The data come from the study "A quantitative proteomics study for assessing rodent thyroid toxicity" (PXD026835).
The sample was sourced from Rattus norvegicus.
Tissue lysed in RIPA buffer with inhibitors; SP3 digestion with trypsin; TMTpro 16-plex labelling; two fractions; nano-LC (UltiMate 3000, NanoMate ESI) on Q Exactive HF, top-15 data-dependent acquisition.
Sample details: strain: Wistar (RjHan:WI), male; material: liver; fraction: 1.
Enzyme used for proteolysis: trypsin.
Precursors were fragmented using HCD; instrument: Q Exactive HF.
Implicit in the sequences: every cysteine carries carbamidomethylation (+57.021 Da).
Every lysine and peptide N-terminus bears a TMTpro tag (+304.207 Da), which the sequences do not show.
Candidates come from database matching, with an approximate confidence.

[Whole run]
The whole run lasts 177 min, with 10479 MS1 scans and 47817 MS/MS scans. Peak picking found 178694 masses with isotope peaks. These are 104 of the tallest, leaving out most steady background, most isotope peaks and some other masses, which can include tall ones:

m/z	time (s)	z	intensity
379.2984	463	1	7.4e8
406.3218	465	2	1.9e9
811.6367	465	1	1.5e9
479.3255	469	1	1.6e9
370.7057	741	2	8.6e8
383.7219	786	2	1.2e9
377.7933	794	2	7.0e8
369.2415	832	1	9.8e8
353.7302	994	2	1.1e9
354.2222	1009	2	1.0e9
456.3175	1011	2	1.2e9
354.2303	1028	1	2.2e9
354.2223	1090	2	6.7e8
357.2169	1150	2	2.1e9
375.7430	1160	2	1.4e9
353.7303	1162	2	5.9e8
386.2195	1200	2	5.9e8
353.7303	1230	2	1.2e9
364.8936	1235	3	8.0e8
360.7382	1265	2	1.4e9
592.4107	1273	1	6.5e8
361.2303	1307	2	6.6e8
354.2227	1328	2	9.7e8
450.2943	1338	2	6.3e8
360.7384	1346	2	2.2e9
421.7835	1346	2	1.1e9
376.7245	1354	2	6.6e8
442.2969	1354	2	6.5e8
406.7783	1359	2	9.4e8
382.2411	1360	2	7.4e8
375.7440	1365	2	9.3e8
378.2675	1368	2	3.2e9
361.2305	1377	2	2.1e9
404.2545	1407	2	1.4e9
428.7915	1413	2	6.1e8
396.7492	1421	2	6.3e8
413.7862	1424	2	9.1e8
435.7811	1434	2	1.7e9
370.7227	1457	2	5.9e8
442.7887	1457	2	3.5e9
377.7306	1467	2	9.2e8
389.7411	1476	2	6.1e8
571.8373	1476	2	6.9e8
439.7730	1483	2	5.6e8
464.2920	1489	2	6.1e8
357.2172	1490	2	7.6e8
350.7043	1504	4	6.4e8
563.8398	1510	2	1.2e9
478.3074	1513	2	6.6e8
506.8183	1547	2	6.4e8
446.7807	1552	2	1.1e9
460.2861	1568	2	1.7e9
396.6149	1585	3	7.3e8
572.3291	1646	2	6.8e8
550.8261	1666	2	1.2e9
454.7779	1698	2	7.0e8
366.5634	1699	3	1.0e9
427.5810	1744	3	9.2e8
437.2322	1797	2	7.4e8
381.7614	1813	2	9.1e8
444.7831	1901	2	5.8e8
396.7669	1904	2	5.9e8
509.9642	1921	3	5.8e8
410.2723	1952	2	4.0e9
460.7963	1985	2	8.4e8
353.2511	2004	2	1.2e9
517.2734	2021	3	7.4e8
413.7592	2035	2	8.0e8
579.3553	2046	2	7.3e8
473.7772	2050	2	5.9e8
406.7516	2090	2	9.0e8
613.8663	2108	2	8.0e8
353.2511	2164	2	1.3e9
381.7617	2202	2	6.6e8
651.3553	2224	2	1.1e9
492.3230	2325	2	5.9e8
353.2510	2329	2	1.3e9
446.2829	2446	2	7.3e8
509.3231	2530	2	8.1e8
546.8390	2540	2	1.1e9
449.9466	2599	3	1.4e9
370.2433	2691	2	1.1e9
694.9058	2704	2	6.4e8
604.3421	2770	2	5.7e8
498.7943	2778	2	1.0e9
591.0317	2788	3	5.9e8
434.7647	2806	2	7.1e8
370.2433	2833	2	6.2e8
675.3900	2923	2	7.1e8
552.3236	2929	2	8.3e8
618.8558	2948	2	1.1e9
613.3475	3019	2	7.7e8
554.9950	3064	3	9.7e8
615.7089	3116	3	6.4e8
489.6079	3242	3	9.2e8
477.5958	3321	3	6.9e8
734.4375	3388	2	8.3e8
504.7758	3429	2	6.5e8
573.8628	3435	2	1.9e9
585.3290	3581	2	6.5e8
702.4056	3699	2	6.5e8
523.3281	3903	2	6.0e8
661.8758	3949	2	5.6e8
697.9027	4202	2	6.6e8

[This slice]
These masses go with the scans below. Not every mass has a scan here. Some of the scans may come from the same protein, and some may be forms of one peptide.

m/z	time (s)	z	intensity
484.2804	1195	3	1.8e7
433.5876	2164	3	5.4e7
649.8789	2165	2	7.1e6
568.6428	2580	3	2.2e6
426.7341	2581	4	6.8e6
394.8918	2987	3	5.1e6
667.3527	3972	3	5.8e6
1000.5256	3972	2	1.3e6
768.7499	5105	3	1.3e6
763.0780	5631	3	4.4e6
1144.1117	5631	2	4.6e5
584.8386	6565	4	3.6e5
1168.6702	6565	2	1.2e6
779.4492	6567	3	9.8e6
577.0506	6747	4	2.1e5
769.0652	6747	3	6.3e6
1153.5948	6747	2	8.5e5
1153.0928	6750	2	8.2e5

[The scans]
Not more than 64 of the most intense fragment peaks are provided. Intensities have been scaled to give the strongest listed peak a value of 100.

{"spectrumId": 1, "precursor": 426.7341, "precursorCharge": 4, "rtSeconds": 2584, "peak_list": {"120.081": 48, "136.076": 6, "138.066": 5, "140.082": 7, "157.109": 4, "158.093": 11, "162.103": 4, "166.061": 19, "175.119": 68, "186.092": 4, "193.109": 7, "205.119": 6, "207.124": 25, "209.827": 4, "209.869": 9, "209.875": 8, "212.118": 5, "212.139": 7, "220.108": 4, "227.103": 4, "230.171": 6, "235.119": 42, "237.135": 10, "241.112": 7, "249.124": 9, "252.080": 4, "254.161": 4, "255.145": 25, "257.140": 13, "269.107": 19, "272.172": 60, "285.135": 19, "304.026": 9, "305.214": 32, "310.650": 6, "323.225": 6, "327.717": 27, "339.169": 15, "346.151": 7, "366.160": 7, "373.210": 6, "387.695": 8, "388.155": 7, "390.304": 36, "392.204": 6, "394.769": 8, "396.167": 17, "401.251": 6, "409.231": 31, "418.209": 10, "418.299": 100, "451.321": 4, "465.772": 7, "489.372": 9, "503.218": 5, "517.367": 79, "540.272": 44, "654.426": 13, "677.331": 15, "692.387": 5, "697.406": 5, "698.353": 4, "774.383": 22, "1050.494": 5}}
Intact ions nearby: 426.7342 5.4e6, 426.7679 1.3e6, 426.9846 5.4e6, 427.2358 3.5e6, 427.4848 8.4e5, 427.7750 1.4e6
First choice: LVHFEPHMHPR (confident, 99%)
Peak identities:
ion	m/z
y1	175.12
y2	272.17
y3	409.23
y3++	205.12
y4	540.27
y5	677.33
y5++	339.17
y6	774.38
y6++	387.70
y8	1050.49
b1	418.30
b2	517.37
b3	654.43
b3++	327.72
b4++	401.25
b5++	465.77
y1-H2O	157.11
y1-NH3	158.09
y2-H2O	254.16
y2-NH3	255.15
y3-NH3	392.20
a1	390.30
a2	489.37
internal PH-CO	207.12
internal EP	227.10
internal PH	235.12
internal VH	237.14
internal HM-CO	241.11
internal HF-CO	257.14
internal HM	269.11
internal HF	285.14
internal PHM	366.16
internal PHMH	503.22
immonium F	120.08
cleaved tag	305.21

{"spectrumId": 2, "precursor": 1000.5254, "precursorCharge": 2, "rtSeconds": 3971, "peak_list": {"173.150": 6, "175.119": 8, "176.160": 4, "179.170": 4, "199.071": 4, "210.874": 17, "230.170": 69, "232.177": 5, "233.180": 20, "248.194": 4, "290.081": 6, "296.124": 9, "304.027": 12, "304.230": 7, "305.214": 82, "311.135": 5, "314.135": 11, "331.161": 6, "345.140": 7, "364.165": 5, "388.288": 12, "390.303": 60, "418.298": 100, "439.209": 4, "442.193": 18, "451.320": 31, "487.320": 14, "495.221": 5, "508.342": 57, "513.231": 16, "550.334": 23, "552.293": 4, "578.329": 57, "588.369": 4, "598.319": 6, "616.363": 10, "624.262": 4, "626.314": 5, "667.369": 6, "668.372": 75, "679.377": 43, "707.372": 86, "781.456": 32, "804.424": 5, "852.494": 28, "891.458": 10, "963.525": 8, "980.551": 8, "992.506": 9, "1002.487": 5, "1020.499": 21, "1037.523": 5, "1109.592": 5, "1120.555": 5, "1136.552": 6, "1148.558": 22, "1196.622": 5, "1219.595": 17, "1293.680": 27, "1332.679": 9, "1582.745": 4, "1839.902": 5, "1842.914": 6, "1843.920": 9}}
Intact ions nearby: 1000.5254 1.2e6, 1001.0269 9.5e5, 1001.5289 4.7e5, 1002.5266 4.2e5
First choice: LCEPSEQALCGK (confident, 99%)
Peak identities:
ion	m/z
y1	451.32
y2	508.34
y3	668.37
y4	781.46
y5	852.49
y6	980.55
y7	1109.59
y8	1196.62
y9	1293.68
y11	1582.75
b1	418.30
b2	578.33
b3	707.37
b4	804.42
b5	891.46
b6	1020.50
b7	1148.56
b8	1219.60
b9	1332.68
y6-NH3	963.53
b6-H2O	1002.49
a1	390.30
a2	550.33
a3	679.38
a6	992.51
internal CE	290.08
internal EPS-H2O	296.12
internal EPS	314.14
internal SEQ	345.14
internal PSEQ	442.19
internal PSEQA	513.23
internal PSEQAL	626.31
cleaved tag	305.21

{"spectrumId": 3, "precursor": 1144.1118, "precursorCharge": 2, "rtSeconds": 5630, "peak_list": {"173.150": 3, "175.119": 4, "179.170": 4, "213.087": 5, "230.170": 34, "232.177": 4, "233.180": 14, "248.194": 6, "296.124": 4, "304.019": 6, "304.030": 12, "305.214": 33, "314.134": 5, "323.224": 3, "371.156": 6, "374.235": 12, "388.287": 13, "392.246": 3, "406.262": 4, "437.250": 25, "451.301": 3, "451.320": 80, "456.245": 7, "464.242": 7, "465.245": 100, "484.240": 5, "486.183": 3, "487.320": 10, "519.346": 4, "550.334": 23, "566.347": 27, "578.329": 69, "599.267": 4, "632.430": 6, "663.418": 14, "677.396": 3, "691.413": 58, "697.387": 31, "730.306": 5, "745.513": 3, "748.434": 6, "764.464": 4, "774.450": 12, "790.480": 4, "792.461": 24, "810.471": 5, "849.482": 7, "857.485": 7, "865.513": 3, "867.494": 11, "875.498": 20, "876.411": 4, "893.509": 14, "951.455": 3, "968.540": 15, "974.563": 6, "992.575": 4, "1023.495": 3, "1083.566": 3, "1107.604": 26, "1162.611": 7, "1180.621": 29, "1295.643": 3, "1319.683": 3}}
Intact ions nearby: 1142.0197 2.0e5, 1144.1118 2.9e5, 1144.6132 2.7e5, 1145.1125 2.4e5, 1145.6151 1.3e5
First choice: CLLTTVDPDTGIMDK (confident, 99%)
Peak identities:
ion	m/z
y1	451.32
y2	566.35
y3	697.39
y4	810.47
y5	867.49
y6	968.54
y7	1083.57
y8	1180.62
y9	1295.64
b1	465.25
b2	578.33
b3	691.41
b4	792.46
b5	893.51
b6	992.58
b7	1107.60
b9	1319.68
y5-H2O	849.48
y8-H2O	1162.61
b4-H2O	774.45
b5-H2O	875.50
b6-H2O	974.56
a1	437.25
a2	550.33
a3	663.42
a4	764.46
a5	865.51
internal DP	213.09
internal PDT-H2O	296.12
internal PDT	314.13
internal PDTG	371.16
internal PDTGI	484.24
cleaved tag	305.21

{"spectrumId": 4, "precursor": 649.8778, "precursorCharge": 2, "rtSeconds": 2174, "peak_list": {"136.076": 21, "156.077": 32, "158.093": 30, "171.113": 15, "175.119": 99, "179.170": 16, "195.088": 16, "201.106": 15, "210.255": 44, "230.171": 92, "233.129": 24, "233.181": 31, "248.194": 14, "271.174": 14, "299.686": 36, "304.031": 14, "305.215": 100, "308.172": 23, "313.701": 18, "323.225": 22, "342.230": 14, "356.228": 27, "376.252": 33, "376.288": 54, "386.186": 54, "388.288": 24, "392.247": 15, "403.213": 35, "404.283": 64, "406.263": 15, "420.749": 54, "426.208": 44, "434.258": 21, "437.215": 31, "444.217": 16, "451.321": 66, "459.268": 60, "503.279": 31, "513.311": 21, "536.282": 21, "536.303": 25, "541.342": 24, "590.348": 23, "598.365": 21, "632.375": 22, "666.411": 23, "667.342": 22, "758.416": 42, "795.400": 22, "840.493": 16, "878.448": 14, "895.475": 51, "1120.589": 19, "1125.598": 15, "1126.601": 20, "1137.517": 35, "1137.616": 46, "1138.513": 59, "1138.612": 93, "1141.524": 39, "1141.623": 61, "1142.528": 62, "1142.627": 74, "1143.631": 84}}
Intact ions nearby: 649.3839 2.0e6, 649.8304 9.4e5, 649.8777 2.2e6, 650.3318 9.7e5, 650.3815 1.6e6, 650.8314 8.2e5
First choice: VHGLEVQGR (confident, 99%)
Peak identities:
ion	m/z
y1	175.12
y4	459.27
y7	758.42
y8	895.48
b1	404.28
b2	541.34
b3	598.37
b4++	356.23
b5	840.49
b5++	420.75
y1-NH3	158.09
y8-NH3	878.45
a1	376.29
internal HGL	308.17
internal HGLE	437.22
cleaved tag	305.22

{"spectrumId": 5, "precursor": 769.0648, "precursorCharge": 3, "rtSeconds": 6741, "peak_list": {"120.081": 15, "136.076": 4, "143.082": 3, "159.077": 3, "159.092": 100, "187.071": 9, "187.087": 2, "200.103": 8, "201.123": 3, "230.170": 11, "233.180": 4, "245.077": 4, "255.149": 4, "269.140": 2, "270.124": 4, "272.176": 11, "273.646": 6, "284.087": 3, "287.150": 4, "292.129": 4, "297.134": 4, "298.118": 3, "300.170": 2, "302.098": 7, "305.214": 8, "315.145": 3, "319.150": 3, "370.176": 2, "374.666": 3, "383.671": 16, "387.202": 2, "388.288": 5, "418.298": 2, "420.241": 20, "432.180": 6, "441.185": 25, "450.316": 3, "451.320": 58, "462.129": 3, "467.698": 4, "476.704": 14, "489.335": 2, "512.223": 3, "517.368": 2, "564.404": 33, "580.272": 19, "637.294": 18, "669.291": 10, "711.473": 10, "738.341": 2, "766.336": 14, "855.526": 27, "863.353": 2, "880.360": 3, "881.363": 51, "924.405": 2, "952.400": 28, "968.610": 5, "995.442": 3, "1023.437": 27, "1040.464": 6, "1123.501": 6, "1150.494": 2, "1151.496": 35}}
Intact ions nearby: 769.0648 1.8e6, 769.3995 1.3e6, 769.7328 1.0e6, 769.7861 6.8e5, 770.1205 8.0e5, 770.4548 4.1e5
First choice: DCGEDAAQWISGFLK (confident, 99%)
Peak identities:
ion	m/z
y1	451.32
y2	564.40
y3	711.47
y5	855.53
y6	968.61
b1	420.24
b2	580.27
b3	637.29
b4	766.34
b5	881.36
b6	952.40
b7	1023.44
b8	1151.50
b5-H2O	863.35
a4	738.34
a6	924.41
a7	995.44
a8	1123.50
internal AA	143.08
internal GE-CO	159.08
internal GE	187.07
internal AQ	200.10
internal IS	201.12
internal ED	245.08
internal WI-CO	272.18
internal GED-H2O	284.09
internal QW-CO	287.15
internal SGF	292.13
internal WI	300.17
internal GED	302.10
internal QW	315.15
internal WIS	387.20
internal CGED	462.13
immonium F	120.08
immonium W	159.09
cleaved tag	305.21

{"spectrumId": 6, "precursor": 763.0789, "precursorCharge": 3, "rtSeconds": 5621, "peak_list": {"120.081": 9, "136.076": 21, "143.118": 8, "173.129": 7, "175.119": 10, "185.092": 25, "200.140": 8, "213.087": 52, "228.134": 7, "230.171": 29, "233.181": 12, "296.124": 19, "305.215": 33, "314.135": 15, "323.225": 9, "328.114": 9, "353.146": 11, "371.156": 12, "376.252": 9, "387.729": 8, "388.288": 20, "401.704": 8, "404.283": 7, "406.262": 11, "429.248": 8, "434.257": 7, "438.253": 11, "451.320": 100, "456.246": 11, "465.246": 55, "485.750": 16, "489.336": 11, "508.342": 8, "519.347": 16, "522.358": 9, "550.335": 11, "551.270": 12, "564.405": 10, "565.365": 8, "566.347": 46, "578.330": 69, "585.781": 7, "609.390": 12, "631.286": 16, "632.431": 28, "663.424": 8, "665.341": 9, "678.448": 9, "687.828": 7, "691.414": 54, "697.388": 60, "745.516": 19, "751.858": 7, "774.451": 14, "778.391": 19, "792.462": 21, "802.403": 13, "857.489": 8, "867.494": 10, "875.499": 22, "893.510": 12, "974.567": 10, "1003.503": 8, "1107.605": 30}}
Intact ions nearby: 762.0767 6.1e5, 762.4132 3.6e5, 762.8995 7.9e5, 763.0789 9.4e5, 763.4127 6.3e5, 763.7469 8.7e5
Same neutral mass as scan 3, at another charge and at about the same time. Shared peaks include scan 3's b3, b4, b5, b7, y1, y2, y3 and y5.
First choice: CLLTTVDPDTGIMDK (confident, 99%)
Peak identities:
ion	m/z
y1	451.32
y2	566.35
y3	697.39
y5	867.49
b1	465.25
b2	578.33
b3	691.41
b4	792.46
b5	893.51
b7	1107.61
b4-H2O	774.45
b5-H2O	875.50
b6-H2O	974.57
a2	550.34
a3	663.42
internal DP-CO	185.09
internal DP	213.09
internal PDT-H2O	296.12
internal PDT	314.14
internal DPD	328.11
internal PDTG	371.16
cleaved tag	305.22

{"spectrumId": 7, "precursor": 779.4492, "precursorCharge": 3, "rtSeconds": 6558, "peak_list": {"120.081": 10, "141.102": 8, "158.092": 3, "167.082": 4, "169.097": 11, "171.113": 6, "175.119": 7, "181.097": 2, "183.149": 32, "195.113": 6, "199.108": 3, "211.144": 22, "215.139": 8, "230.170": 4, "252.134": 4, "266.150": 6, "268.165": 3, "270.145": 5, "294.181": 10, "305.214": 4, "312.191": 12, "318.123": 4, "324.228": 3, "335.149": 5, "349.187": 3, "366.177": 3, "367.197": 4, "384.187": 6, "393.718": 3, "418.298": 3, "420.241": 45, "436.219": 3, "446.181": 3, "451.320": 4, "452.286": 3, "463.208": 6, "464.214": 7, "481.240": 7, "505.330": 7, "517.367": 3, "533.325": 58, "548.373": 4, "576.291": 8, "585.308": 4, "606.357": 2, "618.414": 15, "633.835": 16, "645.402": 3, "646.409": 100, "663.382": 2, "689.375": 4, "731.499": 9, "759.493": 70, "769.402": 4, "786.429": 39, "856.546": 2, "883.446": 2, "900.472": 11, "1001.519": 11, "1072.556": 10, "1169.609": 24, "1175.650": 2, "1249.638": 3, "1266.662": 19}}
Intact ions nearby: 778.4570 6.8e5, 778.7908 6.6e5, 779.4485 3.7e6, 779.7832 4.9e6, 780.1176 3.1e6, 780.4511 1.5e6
First choice: DLLLPITPPATNPLLQCR (confident, 99%)
Peak identities:
ion	m/z
y1	175.12
y2	335.15
y3	463.21
y4	576.29
y5	689.38
y6	786.43
y6++	393.72
y7	900.47
y8	1001.52
y9	1072.56
y10	1169.61
y10++	585.31
y11	1266.66
y11++	633.84
b1	420.24
b2	533.33
b3	646.41
b4	759.49
b5	856.55
y1-NH3	158.09
y2-NH3	318.12
y3-NH3	446.18
y6-NH3	769.40
y7-NH3	883.45
y11-NH3	1249.64
a2	505.33
a3	618.41
a4	731.50
internal PA-CO	141.10
internal PA	169.10
internal TP-CO	171.11
internal TP-H2O	181.10
internal LP-CO	183.15
internal PP	195.11
internal TP	199.11
internal LP	211.14
internal IT	215.14
internal PAT-H2O	252.13
internal PPA	266.15
internal PAT	270.15
internal PIT-H2O	294.18
internal PIT	312.19
internal LLP	324.23
internal TPPA	367.20
internal PATN	384.19
internal PLLQ	452.29
internal PPATN	481.24
cleaved tag	305.21

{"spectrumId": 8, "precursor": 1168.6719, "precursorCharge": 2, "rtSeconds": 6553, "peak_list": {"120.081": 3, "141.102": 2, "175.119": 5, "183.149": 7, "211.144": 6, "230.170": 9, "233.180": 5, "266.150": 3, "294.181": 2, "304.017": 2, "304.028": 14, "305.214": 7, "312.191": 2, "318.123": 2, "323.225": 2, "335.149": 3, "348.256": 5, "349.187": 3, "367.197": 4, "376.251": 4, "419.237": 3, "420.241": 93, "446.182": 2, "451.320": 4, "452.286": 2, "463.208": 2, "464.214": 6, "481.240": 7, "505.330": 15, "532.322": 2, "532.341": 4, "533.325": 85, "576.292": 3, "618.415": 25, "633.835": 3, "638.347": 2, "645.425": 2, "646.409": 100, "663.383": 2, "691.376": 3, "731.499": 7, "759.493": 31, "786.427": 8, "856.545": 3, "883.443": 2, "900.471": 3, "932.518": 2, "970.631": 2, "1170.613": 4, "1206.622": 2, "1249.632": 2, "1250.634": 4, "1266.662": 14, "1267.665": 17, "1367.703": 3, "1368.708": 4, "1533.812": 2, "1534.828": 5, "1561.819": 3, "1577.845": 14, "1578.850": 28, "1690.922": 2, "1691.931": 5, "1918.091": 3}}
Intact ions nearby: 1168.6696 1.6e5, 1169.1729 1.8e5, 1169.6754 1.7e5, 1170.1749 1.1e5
The same neutral mass as scan 7, in a different charge state and at about the same time. The peaks in common include scan 7's y1, y2, y3, y4, y6, y7, y11 and y11++.
First choice: DLLLPITPPATNPLLQCR (confident, 99%)
Peak identities:
ion	m/z
y1	175.12
y2	335.15
y3	463.21
y4	576.29
y6	786.43
y7	900.47
y11	1266.66
y11++	633.84
y12	1367.70
y14	1577.85
y15	1690.92
b1	420.24
b2	533.33
b3	646.41
b4	759.49
b5	856.55
y2-NH3	318.12
y3-NH3	446.18
y7-NH3	883.44
y11-NH3	1249.63
a2	505.33
a3	618.42
a4	731.50
internal LP-CO	183.15
internal LP	211.14
internal PPA	266.15
internal PIT-H2O	294.18
internal PIT	312.19
internal TPPA	367.20
internal PLLQ	452.29
internal PPATN	481.24
cleaved tag	305.21
y11 iso1	1267.67
y12 iso1	1368.71

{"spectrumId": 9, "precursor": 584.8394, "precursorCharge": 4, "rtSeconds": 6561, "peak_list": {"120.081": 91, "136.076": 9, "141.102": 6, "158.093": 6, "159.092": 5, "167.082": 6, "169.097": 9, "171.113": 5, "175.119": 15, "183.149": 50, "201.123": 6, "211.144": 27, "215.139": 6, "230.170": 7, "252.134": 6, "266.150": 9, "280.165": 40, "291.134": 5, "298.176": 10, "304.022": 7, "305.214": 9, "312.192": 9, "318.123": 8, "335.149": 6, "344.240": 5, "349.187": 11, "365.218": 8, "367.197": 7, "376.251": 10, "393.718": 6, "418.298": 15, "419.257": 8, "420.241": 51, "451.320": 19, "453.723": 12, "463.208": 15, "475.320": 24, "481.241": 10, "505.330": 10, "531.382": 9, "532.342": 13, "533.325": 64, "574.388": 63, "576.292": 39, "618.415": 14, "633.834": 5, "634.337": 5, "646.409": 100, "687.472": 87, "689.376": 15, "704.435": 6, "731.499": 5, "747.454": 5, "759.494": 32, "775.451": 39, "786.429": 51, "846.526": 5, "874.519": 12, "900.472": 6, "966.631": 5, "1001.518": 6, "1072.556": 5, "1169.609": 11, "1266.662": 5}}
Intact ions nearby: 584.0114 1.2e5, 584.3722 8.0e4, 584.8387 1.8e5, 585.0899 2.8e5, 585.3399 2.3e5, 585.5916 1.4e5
Same neutral mass as scan 8, at another charge and at about the same time. The peaks in common include that scan's y1, y2, y3, y4, y6, y7, y11 and y11++.
First choice: DLLLPITPPATNPLLQCR (confident, 99%)
Peak identities:
ion	m/z
y1	175.12
y2	335.15
y3	463.21
y4	576.29
y5	689.38
y6	786.43
y6++	393.72
y7	900.47
y8	1001.52
y9	1072.56
y10	1169.61
y11	1266.66
y11++	633.83
b1	420.24
b2	533.33
b3	646.41
b4	759.49
y1-NH3	158.09
y2-NH3	318.12
a2	505.33
a3	618.42
a4	731.50
internal PPA	266.15
internal PIT	312.19
internal TPPA	367.20
internal PPATN	481.24
cleaved tag	305.21
y11++ iso1	634.34

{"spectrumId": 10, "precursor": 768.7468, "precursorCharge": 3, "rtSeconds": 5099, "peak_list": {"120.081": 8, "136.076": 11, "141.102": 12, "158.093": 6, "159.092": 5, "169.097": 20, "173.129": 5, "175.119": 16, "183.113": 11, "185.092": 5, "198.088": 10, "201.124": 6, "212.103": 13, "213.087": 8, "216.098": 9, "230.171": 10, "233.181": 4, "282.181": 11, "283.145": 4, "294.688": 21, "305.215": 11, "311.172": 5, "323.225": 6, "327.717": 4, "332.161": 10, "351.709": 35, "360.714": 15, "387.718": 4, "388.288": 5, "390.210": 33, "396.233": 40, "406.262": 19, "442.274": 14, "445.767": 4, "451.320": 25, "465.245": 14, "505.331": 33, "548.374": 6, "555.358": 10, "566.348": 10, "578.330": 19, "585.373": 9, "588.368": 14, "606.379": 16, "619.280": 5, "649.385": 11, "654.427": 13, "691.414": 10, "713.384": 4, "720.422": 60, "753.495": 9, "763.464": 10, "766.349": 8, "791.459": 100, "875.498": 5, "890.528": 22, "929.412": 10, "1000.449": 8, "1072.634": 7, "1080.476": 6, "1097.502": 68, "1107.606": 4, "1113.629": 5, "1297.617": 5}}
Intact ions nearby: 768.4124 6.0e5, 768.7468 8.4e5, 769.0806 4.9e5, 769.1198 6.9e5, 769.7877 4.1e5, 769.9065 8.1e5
First choice: CLLTTVDPDTGIM(ox)DK isolated at M+1 (likely, 75%); or other (unlikely, 25%)
Peak identities:
ion	m/z
y1	451.32
y2	566.35
y3	713.38
b1	465.25
b2	578.33
b3	691.41
b7	1107.61
y3-CH4SO	649.39
b5-H2O	875.50
cleaved tag	305.22

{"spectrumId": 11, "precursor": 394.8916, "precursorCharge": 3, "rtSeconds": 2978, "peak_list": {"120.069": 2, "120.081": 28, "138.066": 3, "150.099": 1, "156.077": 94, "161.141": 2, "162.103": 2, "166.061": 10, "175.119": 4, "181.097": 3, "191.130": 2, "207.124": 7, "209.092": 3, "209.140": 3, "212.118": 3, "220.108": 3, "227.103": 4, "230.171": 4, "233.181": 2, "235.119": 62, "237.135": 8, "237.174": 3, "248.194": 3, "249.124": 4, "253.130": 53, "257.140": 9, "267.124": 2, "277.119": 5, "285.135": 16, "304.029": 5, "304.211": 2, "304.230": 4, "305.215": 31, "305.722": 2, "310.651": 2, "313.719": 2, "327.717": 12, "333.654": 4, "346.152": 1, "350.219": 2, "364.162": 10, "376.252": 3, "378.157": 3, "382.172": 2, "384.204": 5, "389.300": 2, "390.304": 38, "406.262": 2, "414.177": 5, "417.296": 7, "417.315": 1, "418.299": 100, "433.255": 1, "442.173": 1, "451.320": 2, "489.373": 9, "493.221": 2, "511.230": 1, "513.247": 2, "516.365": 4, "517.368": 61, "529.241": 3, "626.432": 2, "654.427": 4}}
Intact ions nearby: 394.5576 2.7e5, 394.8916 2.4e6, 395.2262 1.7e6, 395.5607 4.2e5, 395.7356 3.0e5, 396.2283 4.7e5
Compared with scan 1, this peptide measures about 521.25 Da lighter. Recurring here: scan 1's b1, b2, b3 and b3++. Moved by the same mass: that scan's y5 to 156.08 (y1 here), y6 to 253.13 (y2 here), y8 to 529.24 (y4 here).
First choice: LVHFEPH (confident, 99%)
Peak identities:
ion	m/z
y1	156.08
y2	253.13
y3	382.17
y4	529.24
y5++	333.65
b1	418.30
b2	517.37
b3	654.43
b3++	327.72
y1-H2O	138.07
y2-H2O	235.12
y3-H2O	364.16
y4-H2O	511.23
a1	390.30
a2	489.37
a3	626.43
internal EP-H2O	209.09
internal VH-CO	209.14
internal EP	227.10
internal VH	237.14
internal FE-CO	249.12
internal HF-CO	257.14
internal FE	277.12
internal HF	285.14
internal VHF	384.20
internal HFE	414.18
internal VHFE	513.25
immonium F	120.08
cleaved tag	305.22

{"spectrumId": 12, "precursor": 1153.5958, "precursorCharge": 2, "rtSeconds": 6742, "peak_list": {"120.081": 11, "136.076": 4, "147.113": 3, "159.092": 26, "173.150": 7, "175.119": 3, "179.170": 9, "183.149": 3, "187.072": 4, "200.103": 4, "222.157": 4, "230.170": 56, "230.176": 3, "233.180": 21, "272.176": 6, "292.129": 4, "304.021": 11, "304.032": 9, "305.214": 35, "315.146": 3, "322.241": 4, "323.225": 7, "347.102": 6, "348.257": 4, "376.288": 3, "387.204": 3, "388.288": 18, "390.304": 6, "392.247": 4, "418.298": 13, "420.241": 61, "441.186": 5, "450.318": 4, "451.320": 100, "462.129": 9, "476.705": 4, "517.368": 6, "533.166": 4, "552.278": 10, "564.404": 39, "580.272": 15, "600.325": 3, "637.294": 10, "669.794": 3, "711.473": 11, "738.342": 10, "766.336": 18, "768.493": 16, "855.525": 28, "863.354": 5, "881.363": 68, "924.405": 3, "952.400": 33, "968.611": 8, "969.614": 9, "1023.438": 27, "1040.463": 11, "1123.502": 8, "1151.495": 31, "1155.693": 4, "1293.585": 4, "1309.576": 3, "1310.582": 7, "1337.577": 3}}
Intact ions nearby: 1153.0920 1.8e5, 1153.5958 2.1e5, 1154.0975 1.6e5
First choice: DCGEDAAQWISGFLK isolated at M+1 (confident, 99%)
Peak identities:
ion	m/z
y1	451.32
y2	564.40
y3	711.47
y4	768.49
y5	855.53
y6	968.61
b1	420.24
b2	580.27
b3	637.29
b4	766.34
b5	881.36
b6	952.40
b7	1023.44
b8	1151.50
b9	1337.58
b5-H2O	863.35
a1	392.25
a2	552.28
a4	738.34
a6	924.41
a8	1123.50
a9	1309.58
internal GE	187.07
internal AQ	200.10
internal SGF	292.13
internal QW	315.15
internal CGE	347.10
internal WIS	387.20
internal CGED	462.13
immonium F	120.08
immonium W	159.09
cleaved tag	305.21
y6 iso1	969.61
a9 iso1	1310.58

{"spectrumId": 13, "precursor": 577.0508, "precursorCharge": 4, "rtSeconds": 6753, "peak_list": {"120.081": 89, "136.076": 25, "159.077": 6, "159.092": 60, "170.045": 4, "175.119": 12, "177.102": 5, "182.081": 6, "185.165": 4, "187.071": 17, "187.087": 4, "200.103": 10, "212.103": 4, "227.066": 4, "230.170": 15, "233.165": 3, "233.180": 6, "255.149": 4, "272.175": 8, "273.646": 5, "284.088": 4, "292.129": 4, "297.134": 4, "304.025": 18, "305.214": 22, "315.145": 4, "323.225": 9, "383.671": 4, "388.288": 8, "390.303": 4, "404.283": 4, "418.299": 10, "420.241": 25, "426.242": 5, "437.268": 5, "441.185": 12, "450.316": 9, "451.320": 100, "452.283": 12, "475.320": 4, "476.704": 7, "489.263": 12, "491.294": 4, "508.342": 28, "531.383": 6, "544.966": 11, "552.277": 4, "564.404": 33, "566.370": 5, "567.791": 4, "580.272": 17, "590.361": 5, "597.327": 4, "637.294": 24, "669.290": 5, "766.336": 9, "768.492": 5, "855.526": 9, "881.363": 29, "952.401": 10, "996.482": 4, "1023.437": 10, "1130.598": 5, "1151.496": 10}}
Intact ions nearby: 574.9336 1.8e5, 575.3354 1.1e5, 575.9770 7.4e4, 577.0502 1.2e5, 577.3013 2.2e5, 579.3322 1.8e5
The same neutral mass as scan 5, in a different charge state and at about the same time. The peaks in common include scan 5's b4, b5, b6, b7, b8, y1, y2 and y5.
First choice: DCGEDAAQWISGFLK (confident, 99%)
Peak identities:
ion	m/z
y1	451.32
y2	564.40
y4	768.49
y5	855.53
b1	420.24
b2	580.27
b3	637.29
b4	766.34
b5	881.36
b6	952.40
b7	1023.44
b8	1151.50
a2	552.28
internal GE-CO	159.08
internal GE	187.07
internal AQ	200.10
internal SGF	292.13
internal QW	315.15
immonium F	120.08
immonium W	159.09
cleaved tag	305.21

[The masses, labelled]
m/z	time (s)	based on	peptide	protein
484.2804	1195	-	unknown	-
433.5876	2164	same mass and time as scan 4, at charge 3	VHGLEVQGR	Mtarc1
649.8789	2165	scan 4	VHGLEVQGR	Mtarc1
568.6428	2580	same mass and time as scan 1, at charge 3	LVHFEPHMHPR	Mtarc1
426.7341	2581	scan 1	LVHFEPHMHPR	Mtarc1
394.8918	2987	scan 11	LVHFEPH	Mtarc1
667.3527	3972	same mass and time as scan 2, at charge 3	LCEPSEQALCGK	Mtarc1
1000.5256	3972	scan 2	LCEPSEQALCGK	Mtarc1
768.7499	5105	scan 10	CLLTTVDPDTGIM(ox)DK isolated at M+1 (uncertain)	Mtarc1, if the peptide is right
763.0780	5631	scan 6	CLLTTVDPDTGIMDK	Mtarc1
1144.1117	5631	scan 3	CLLTTVDPDTGIMDK	Mtarc1
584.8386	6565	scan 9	DLLLPITPPATNPLLQCR	Mtarc1
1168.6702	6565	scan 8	DLLLPITPPATNPLLQCR	Mtarc1
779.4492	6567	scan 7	DLLLPITPPATNPLLQCR	Mtarc1
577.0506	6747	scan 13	DCGEDAAQWISGFLK	Mtarc1
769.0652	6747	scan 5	DCGEDAAQWISGFLK	Mtarc1
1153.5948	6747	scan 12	DCGEDAAQWISGFLK isolated at M+1	Mtarc1
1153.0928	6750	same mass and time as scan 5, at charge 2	DCGEDAAQWISGFLK	Mtarc1

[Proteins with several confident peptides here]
- Scans 1, 2, 3, 4, 5, 6, 7, 8, 9, 11, 12 and 13: 7 peptides of RCG20363, isoform CRA_a (Mtarc1, A6JGP5). These scans cover residues 136-177, 183-193, 276-290 and 302-313 of its 339 residues. Scan 10 may belong here too.